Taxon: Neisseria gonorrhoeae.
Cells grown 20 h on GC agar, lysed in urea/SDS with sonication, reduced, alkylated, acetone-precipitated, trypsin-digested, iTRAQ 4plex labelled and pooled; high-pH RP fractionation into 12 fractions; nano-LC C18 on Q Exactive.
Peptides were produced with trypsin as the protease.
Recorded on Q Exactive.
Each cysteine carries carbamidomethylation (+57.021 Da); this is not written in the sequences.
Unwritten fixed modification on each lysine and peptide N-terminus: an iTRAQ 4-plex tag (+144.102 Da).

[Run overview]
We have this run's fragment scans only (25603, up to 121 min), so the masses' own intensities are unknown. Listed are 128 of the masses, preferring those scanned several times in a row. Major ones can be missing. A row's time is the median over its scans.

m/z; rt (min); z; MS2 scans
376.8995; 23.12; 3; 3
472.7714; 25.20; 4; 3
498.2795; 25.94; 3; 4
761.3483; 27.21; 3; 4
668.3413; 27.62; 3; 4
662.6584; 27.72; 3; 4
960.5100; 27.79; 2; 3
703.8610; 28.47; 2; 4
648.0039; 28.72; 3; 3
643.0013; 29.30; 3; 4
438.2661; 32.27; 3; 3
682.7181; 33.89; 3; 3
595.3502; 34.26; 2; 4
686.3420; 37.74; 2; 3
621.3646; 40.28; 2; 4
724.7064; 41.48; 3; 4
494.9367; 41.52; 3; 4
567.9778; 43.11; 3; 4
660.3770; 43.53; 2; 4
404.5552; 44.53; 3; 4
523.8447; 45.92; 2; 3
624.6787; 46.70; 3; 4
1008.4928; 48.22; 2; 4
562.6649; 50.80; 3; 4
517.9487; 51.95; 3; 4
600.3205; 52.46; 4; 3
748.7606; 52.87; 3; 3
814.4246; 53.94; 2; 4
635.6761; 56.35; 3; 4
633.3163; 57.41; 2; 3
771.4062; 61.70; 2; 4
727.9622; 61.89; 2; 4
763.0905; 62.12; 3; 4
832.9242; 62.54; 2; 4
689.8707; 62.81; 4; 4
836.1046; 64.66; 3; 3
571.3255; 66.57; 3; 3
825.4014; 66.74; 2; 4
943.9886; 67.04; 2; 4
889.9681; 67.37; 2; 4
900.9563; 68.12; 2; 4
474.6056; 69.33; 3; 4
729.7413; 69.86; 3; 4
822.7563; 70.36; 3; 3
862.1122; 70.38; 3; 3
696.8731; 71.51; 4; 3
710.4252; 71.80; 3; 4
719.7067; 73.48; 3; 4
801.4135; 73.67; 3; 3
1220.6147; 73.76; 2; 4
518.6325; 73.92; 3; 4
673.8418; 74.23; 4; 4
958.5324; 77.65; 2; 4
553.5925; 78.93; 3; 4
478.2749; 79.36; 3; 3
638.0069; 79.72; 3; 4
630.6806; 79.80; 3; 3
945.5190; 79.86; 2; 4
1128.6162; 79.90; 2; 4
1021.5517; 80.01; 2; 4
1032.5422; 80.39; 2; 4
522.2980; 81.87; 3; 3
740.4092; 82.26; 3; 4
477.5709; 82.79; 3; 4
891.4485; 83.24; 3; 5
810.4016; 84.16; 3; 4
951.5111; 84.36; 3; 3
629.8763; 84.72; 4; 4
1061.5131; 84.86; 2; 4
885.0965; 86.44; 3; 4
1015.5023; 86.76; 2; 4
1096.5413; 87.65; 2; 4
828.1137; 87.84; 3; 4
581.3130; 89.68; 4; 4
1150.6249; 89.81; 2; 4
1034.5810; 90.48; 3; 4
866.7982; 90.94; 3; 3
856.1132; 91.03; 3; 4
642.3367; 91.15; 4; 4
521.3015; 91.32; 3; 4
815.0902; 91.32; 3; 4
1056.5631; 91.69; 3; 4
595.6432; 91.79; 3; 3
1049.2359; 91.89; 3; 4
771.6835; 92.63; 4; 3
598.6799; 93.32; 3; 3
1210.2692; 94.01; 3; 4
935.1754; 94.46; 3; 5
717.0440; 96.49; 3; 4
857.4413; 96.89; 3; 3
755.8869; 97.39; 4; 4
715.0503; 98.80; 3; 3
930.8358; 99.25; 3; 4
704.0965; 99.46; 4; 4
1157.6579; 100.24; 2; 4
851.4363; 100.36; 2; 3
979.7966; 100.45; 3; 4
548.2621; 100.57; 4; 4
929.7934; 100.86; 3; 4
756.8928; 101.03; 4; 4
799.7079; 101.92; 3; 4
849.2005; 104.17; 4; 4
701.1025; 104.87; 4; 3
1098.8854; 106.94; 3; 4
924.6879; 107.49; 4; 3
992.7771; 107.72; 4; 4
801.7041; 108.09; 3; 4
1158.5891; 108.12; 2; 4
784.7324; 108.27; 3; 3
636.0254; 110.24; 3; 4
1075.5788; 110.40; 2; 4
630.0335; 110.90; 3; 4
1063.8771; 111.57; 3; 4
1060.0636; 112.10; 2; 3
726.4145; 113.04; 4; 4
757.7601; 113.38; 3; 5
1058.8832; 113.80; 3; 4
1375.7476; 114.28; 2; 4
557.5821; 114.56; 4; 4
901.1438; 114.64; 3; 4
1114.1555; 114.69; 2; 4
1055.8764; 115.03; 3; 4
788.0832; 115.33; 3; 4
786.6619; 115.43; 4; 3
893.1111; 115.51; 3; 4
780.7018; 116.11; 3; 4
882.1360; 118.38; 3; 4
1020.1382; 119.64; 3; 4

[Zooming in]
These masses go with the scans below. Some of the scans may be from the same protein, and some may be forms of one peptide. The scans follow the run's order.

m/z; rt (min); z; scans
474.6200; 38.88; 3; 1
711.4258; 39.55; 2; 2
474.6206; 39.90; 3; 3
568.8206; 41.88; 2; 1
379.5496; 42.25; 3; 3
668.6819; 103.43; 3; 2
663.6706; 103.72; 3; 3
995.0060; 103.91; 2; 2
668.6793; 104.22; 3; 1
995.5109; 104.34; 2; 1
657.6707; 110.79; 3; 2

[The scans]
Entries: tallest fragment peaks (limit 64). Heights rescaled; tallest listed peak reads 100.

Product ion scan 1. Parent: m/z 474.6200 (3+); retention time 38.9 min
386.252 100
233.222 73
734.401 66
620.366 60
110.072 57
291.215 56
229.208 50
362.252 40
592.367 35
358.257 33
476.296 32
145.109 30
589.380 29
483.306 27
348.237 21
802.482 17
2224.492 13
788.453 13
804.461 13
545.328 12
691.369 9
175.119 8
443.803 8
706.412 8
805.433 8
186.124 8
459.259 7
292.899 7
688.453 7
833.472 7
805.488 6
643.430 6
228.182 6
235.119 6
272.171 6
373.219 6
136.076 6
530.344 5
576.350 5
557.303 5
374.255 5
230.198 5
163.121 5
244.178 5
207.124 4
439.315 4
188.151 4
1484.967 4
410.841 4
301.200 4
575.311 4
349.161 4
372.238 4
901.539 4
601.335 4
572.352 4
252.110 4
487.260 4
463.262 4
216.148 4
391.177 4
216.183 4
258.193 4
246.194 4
Candidate: AGLPHNVLNAK (confident)
Matched peaks:
291.215: y1
362.252: y2
476.296: y3
589.380: y4
688.453: y5
802.482: y6
216.148: b1
386.252: b3
483.306: b4
620.366: b5
734.401: b6
833.472: b7
572.352: y4-17
188.151: a1
358.257: a3
592.367: a5
706.412: a6
207.124: int PH-28
235.119: int PH
252.110: int HN
349.161: int PHN
110.072: immonium H
145.109: cleaved tag

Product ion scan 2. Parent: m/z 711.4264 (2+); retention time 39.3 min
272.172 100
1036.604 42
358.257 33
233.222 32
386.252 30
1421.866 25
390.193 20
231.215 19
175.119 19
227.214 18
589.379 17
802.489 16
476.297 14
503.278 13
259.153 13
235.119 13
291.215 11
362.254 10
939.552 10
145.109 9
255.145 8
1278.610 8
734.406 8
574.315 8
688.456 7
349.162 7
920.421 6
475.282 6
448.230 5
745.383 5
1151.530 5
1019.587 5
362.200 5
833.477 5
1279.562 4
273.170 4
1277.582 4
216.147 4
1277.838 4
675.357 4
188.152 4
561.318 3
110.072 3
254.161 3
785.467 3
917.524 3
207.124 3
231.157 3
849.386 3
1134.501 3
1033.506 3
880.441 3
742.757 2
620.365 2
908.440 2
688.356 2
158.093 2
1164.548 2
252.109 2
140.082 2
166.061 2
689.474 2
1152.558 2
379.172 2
Same neutral mass as scan 1, in a different charge state and at about the same time. The peaks in common include scan 1's b6, b7, y1, y2, y3, y4, y5 and y6.
Candidate: AGLPHNVLNAK (confident)
Matched peaks:
291.215: y1
362.254: y2
476.297: y3
589.379: y4
688.456: y5
802.489: y6
939.552: y7
1036.604: y8
216.147: b1
273.170: b2
386.252: b3
620.365: b5
734.406: b6
833.477: b7
785.467: y6-17
1019.587: y8-17
188.152: a1
358.257: a3
349.162: int PHN
448.230: int PHNV
561.318: int PHNVL
675.357: int PHNVLN
110.072: immonium H
145.109: cleaved tag

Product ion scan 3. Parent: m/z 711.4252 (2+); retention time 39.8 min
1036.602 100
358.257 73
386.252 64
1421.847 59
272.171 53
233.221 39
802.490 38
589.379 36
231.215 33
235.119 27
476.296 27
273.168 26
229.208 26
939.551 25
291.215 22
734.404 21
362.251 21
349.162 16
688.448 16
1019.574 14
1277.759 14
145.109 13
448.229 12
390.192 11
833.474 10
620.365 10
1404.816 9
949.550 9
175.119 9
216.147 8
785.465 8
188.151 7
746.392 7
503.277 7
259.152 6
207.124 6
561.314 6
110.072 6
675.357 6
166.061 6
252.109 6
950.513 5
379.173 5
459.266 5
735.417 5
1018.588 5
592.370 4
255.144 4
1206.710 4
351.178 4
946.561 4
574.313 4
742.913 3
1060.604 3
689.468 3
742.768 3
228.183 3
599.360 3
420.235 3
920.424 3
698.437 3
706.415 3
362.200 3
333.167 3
The same neutral mass as scan 1, in a different charge state. Shared peaks include that scan's b6, b7, y1, y2, y3, y4, y5 and y6.
Candidate: AGLPHNVLNAK (confident)
Matched peaks:
291.215: y1
362.251: y2
476.296: y3
589.379: y4
688.448: y5
802.490: y6
939.551: y7
1036.602: y8
1206.710: y10
216.147: b1
273.168: b2
386.252: b3
620.365: b5
734.404: b6
833.474: b7
946.561: b8
1060.604: b9
459.266: y3-17
785.465: y6-17
1019.574: y8-17
188.151: a1
358.257: a3
592.370: a5
706.415: a6
1421.847: parent
207.124: int PH-28
235.119: int PH
252.109: int HN
349.162: int PHN
351.178: int HNV
448.229: int PHNV
561.314: int PHNVL
675.357: int PHNVLN
110.072: immonium H
145.109: cleaved tag

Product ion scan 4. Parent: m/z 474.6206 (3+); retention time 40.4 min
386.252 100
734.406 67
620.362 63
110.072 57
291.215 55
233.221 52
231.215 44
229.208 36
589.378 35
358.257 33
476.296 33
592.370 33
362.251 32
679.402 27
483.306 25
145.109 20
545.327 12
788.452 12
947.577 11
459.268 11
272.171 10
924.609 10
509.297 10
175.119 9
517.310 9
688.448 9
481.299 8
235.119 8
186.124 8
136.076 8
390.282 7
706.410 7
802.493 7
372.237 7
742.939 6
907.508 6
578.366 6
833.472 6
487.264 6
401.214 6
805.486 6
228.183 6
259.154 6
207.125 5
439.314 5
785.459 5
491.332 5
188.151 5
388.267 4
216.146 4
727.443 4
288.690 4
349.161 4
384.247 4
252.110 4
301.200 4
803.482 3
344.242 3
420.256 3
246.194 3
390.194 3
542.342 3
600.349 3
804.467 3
The same neutral mass as scan 2, at another charge. Recurring here: that scan's b6, b7, y1, y2, y3, y4, y5 and y6.
Candidate: AGLPHNVLNAK (confident)
Matched peaks:
291.215: y1
362.251: y2
476.296: y3
589.378: y4
688.448: y5
802.493: y6
216.146: b1
386.252: b3
483.306: b4
620.362: b5
734.406: b6
833.472: b7
344.242: y2-18
459.268: y3-17
785.459: y6-17
188.151: a1
358.257: a3
592.370: a5
706.410: a6
207.125: int PH-28
235.119: int PH
252.110: int HN
349.161: int PHN
110.072: immonium H
145.109: cleaved tag

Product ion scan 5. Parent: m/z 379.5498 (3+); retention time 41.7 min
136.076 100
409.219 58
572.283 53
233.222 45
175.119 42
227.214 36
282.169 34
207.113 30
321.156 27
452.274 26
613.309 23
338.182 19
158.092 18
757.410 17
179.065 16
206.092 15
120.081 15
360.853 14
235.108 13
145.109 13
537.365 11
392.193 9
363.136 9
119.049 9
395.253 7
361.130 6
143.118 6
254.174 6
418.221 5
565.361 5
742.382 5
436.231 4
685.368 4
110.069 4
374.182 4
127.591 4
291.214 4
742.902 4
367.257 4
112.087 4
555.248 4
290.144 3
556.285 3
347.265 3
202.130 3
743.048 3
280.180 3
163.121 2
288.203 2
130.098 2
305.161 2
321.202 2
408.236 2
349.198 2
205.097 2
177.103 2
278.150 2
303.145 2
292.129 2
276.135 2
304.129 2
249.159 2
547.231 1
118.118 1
Candidate: HIGIYAYR (confident)
Matched peaks:
175.119: y1
338.182: y2
409.219: y3
572.283: y4
685.368: y5
742.382: y6
282.169: b1
395.253: b2
452.274: b3
565.361: b4
158.092: y1-17
321.156: y2-17
392.193: y3-17
254.174: a1
367.257: a2
537.365: a4
207.113: int YA-28
235.108: int YA
110.069: immonium H
112.087: immonium R-17
136.076: immonium Y
145.109: cleaved tag

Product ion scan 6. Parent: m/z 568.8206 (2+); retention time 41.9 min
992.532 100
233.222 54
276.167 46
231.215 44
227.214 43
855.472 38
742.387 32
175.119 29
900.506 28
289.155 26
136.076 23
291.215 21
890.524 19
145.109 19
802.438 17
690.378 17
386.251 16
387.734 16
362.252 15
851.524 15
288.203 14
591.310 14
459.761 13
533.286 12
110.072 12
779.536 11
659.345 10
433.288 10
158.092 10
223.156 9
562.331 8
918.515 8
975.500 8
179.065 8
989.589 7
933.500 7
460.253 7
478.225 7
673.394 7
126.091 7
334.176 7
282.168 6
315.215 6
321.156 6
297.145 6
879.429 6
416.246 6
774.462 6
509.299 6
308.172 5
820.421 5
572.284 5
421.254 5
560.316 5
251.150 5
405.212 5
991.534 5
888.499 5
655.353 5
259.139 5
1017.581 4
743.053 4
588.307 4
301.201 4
Same neutral mass as scan 5, in a different charge state and at about the same time. Recurring here: that scan's b1, y1, y4 and y6.
Candidate: HIGIYAYR (confident)
Matched peaks:
175.119: y1
572.284: y4
742.387: y6
855.472: y7
282.168: b1
158.092: y1-17
321.156: y2-17
110.072: immonium H
136.076: immonium Y
145.109: cleaved tag
Another precursor seems to contribute: IKEDGSVVISDTR, 3+, precursor 569.65. Ions: y2 276.167, y4 478.225, y5 591.310, y6 690.378, b4 774.462, b6 918.515, y9 933.500, b7 1017.581

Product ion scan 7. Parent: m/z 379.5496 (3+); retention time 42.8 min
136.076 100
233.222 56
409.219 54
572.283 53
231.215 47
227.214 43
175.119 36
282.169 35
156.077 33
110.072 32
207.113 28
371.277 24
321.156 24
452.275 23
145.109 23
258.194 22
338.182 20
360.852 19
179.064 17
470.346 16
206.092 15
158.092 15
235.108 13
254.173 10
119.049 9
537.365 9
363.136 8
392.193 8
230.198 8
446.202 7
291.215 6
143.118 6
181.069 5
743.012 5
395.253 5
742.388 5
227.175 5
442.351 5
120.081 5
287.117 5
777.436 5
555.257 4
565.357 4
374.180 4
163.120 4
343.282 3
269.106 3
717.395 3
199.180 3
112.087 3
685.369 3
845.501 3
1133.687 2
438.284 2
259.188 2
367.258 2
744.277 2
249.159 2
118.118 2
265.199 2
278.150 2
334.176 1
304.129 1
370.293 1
Same neutral mass as scan 6, in a different charge state. Shared peaks include scan 6's b1, y1, y4 and y6.
Candidate: HIGIYAYR (confident)
Matched peaks:
175.119: y1
338.182: y2
409.219: y3
572.283: y4
685.369: y5
742.388: y6
282.169: b1
395.253: b2
452.275: b3
565.357: b4
158.092: y1-17
321.156: y2-17
392.193: y3-17
555.257: y4-17
254.173: a1
367.258: a2
537.365: a4
207.113: int YA-28
235.108: int YA
334.176: int GIY
110.072: immonium H
112.087: immonium R-17
136.076: immonium Y
145.109: cleaved tag

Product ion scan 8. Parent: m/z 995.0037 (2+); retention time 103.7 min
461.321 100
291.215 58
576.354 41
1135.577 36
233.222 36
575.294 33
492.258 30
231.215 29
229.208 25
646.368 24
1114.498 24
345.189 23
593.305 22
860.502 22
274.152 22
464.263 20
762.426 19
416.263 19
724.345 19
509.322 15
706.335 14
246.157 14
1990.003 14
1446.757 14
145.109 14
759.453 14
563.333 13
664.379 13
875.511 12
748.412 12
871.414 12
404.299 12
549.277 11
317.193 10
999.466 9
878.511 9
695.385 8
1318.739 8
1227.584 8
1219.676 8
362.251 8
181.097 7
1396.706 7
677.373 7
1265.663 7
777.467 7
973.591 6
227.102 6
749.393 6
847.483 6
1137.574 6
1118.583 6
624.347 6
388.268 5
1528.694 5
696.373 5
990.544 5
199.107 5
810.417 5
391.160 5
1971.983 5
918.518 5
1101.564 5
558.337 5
Candidate: EAFTMFQDLWN(+0.98)GIK (confident)
Matched peaks:
291.215: y1
404.299: y2
461.321: y3
762.426: y5
875.511: y6
990.544: y7
1265.663: y9
1396.706: y10
274.152: b1
345.189: b2
492.258: b3
593.305: b4
724.345: b5
871.414: b6
999.466: b7
1114.498: b8
1227.584: b9
1528.694: b11
558.337: y4-18
1101.564: y8-17
575.294: b4-18
706.335: b5-18
246.157: a1
317.193: a2
464.263: a3
391.160: int FQD
145.109: cleaved tag

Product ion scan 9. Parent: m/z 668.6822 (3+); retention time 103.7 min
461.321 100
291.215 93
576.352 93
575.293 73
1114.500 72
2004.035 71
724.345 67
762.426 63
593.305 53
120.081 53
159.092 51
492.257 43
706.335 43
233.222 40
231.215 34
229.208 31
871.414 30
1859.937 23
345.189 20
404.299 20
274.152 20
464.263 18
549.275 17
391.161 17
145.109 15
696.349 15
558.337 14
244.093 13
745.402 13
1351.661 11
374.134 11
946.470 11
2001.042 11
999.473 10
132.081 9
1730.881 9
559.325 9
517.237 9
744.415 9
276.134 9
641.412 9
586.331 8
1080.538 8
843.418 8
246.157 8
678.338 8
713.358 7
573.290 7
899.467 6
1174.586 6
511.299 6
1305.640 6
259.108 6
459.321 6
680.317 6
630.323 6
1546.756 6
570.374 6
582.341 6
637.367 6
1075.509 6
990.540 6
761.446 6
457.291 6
Against scan 8, this peptide measures about 15.03 Da heavier. The peaks in common include scan 8's b4, b5, b6, b7, b8, y1, y2 and y3.
Candidate: EAFTMFQDLW(+15.99)NGIK (likely)
Matched peaks:
291.215: y1
404.299: y2
461.321: y3
1730.881: y13
274.152: b1
345.189: b2
492.257: b3
593.305: b4
724.345: b5
871.414: b6
999.473: b7
1114.500: b8
558.337: y4-17
575.293: b4-18
706.335: b5-18
246.157: a1
464.263: a3
696.349: a5
843.418: a6
244.093: int QD
276.134: int FQ
391.161: int FQD
120.081: immonium F
159.092: immonium W
145.109: cleaved tag

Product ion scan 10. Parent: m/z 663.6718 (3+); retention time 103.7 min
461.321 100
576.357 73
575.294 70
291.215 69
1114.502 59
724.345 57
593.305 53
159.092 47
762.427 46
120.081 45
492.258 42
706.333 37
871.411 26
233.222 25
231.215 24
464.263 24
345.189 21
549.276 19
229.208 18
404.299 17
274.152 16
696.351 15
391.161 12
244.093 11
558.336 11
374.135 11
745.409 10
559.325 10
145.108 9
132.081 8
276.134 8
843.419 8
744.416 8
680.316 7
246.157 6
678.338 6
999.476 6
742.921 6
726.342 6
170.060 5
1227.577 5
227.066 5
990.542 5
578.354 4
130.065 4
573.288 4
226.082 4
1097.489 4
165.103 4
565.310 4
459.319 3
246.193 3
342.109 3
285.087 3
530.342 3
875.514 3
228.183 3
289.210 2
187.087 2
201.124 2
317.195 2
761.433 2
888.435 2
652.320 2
The same neutral mass as scan 8, at another charge and at about the same time. Shared peaks include that scan's b8, b9, y1, y2, y3, y5, y6 and y7.
Candidate: EAFTMFQDLWN(+0.98)GIK (confident)
Matched peaks:
291.215: y1
404.299: y2
461.321: y3
762.427: y5
875.514: y6
990.542: y7
274.152: b1
345.189: b2
492.258: b3
593.305: b4
724.345: b5
871.411: b6
999.476: b7
1114.502: b8
1227.577: b9
558.336: y4-18
559.325: y4-17
575.294: b4-18
706.333: b5-18
246.157: a1
317.195: a2
464.263: a3
565.310: a4
696.351: a5
843.419: a6
244.093: int QD
276.134: int FQ
391.161: int FQD
120.081: immonium F
159.092: immonium W
145.108: cleaved tag

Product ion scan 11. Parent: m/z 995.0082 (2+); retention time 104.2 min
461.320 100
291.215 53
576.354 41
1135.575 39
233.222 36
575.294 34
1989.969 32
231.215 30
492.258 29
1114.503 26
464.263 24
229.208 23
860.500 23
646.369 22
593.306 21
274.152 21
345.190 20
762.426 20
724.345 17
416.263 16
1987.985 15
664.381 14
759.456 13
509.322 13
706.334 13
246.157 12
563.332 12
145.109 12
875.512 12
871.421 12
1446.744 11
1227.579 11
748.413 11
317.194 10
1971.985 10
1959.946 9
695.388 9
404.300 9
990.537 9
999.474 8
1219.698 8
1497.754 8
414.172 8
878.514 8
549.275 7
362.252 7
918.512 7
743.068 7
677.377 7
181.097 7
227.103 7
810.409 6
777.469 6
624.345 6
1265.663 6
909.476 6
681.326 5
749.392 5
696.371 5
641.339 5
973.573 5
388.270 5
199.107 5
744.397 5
Same neutral mass as scan 10, in a different charge state and at about the same time. Recurring here: scan 10's b8, b9, y1, y2, y3, y5, y6 and y7.
Candidate: EAFTMFQDLWN(+0.98)GIK (confident)
Matched peaks:
291.215: y1
404.300: y2
461.320: y3
762.426: y5
875.512: y6
990.537: y7
1265.663: y9
1497.754: y11
274.152: b1
345.190: b2
492.258: b3
593.306: b4
724.345: b5
871.421: b6
999.474: b7
1114.503: b8
1227.579: b9
575.294: b4-18
706.334: b5-18
246.157: a1
317.194: a2
464.263: a3
145.109: cleaved tag

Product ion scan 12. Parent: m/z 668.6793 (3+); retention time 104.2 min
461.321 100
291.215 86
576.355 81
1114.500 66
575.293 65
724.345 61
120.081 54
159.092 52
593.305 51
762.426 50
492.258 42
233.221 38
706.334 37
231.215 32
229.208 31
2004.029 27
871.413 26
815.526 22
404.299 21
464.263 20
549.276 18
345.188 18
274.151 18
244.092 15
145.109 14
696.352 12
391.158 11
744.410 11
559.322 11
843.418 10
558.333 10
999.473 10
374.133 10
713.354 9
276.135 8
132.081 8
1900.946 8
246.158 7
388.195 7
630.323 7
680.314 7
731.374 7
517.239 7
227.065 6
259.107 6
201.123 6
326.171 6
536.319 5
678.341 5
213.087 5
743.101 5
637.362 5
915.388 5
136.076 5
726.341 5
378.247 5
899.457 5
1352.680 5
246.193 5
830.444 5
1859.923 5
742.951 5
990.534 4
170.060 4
Relative to scan 11, the neutral mass is about 15.01 Da heavier. The peaks in common include scan 11's b4, b5, b6, b7, b8, y1, y2 and y3.
Candidate: EAFTMFQDLW(+15.99)NGIK (likely)
Matched peaks:
291.215: y1
404.299: y2
461.321: y3
274.151: b1
345.188: b2
492.258: b3
593.305: b4
724.345: b5
871.413: b6
999.473: b7
1114.500: b8
558.333: y4-17
575.293: b4-18
706.334: b5-18
246.158: a1
464.263: a3
696.352: a5
843.418: a6
244.092: int QD
276.135: int FQ
391.158: int FQD
120.081: immonium F
159.092: immonium W
145.109: cleaved tag

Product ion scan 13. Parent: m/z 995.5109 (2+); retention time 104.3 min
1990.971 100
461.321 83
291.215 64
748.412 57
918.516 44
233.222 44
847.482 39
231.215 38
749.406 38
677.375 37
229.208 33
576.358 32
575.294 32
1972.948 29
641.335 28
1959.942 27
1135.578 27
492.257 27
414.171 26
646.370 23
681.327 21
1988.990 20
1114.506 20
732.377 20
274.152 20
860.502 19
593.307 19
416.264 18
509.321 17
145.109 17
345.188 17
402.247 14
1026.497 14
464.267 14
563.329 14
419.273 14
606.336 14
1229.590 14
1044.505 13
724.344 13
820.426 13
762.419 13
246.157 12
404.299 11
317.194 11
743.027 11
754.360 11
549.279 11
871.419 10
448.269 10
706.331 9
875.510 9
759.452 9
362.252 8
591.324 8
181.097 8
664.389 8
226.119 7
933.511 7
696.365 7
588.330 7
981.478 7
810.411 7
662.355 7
Candidate: EAFTMFQDLWN(+0.98)GIK via the M+1 peak (probable)
Matched peaks:
291.215: y1
404.299: y2
461.321: y3
762.419: y5
875.510: y6
274.152: b1
345.188: b2
492.257: b3
593.307: b4
724.344: b5
871.419: b6
1114.506: b8
575.294: b4-18
706.331: b5-18
246.157: a1
317.194: a2
464.267: a3
1988.990: parent
145.109: cleaved tag

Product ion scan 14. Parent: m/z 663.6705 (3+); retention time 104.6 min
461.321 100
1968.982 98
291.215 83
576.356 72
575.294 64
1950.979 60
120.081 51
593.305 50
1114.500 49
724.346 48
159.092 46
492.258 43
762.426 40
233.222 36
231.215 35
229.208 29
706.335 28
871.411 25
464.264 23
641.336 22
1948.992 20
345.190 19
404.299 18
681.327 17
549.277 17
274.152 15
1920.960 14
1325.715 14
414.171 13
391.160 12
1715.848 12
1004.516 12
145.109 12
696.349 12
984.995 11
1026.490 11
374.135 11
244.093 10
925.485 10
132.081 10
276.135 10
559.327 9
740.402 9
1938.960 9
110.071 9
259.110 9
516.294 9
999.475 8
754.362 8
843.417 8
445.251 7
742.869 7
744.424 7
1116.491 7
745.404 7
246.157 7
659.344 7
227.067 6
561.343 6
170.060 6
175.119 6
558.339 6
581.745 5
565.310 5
The same neutral mass as scan 8, in a different charge state. Shared peaks include that scan's b5, b6, b7, b8, y1, y2, y3 and y5.
Candidate: EAFTMFQDLWN(+0.98)GIK (confident)
Matched peaks:
291.215: y1
404.299: y2
461.321: y3
762.426: y5
1715.848: y13
274.152: b1
345.190: b2
492.258: b3
593.305: b4
724.346: b5
871.411: b6
999.475: b7
1114.500: b8
558.339: y4-18
559.327: y4-17
745.404: y5-17
575.294: b4-18
706.335: b5-18
246.157: a1
464.264: a3
565.310: a4
696.349: a5
843.417: a6
244.093: int QD
276.135: int FQ
391.160: int FQD
120.081: immonium F
159.092: immonium W
145.109: cleaved tag

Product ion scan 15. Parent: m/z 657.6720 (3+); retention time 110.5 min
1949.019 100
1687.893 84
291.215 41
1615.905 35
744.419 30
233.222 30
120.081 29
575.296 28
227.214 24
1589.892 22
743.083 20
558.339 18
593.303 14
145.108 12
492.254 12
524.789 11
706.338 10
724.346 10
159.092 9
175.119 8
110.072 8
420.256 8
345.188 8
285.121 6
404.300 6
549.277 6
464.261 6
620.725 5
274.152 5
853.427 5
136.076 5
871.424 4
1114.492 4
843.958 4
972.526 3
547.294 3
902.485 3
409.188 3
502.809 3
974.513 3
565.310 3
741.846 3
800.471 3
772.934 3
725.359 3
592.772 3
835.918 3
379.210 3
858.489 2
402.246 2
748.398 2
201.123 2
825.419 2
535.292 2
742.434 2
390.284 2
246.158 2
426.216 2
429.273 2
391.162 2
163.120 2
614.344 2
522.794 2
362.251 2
Relative to scan 14, this peptide measures about 18.00 Da lighter. Shared peaks include that scan's b2, b3, b4, b5, b6, b8, y1 and y2. Shifted by that mass: that scan's y5 to 744.419.
Candidate: EAFTMFQDLWN(-17.03)GIK (likely)
Matched peaks:
291.215: y1
404.300: y2
558.339: y4
744.419: y5
972.526: y7
274.152: b1
345.188: b2
492.254: b3
593.303: b4
724.346: b5
871.424: b6
1114.492: b8
575.296: b4-18
706.338: b5-18
246.158: a1
464.261: a3
565.310: a4
391.162: int FQD
120.081: immonium F
159.092: immonium W
145.108: cleaved tag

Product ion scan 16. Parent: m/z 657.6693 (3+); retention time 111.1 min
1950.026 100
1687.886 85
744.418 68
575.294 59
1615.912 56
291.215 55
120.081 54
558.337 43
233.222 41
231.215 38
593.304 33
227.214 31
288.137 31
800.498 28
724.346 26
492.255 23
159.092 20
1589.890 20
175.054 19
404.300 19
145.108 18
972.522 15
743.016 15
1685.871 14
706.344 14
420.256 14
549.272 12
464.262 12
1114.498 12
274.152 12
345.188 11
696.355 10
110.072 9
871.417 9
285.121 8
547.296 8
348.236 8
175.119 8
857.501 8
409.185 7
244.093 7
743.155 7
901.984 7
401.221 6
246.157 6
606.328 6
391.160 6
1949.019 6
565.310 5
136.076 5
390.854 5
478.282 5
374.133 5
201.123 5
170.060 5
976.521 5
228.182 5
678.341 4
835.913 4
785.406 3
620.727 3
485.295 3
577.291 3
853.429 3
Against scan 14, this peptide measures about 18.00 Da lighter. The peaks in common include scan 14's b2, b3, b4, b5, b6, b8, y1 and y2. Shifted by that mass: scan 14's y5 to 744.418.
Candidate: EAFTMFQDLWN(-17.03)GIK (likely)
Matched peaks:
291.215: y1
404.300: y2
558.337: y4
744.418: y5
857.501: y6
972.522: y7
274.152: b1
345.188: b2
492.255: b3
593.304: b4
724.346: b5
871.417: b6
1114.498: b8
575.294: b4-18
706.344: b5-18
246.157: a1
464.262: a3
565.310: a4
696.355: a5
244.093: int QD
391.160: int FQD
120.081: immonium F
159.092: immonium W
145.108: cleaved tag

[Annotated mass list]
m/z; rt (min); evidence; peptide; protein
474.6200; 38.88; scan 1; AGLPHNVLNAK; secA
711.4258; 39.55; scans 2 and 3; AGLPHNVLNAK; secA
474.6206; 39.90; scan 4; AGLPHNVLNAK; secA
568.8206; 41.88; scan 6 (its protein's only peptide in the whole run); HIGIYAYR; kdsB (rests on one peptide)
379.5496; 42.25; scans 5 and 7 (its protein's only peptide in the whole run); HIGIYAYR; kdsB (rests on one peptide)
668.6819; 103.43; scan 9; EAFTMFQDLW(+15.99)NGIK (uncertain); secA, if the peptide is right
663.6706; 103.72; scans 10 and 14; EAFTMFQDLWN(+0.98)GIK; secA
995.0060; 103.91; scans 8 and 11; EAFTMFQDLWN(+0.98)GIK; secA
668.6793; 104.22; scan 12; EAFTMFQDLW(+15.99)NGIK (uncertain); secA, if the peptide is right
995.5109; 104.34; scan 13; EAFTMFQDLWN(+0.98)GIK via the M+1 peak; secA
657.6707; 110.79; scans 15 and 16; EAFTMFQDLWN(-17.03)GIK (uncertain); secA, if the peptide is right

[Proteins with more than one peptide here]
- Scans 1, 2, 3, 4, 8, 10, 11, 13 and 14: 2 peptides of Protein translocase subunit SecA (secA, Q5F807). These scans cover residues 467-477 and 808-821 of its 916 residues. Scans 9, 12, 15 and 16 may belong here too.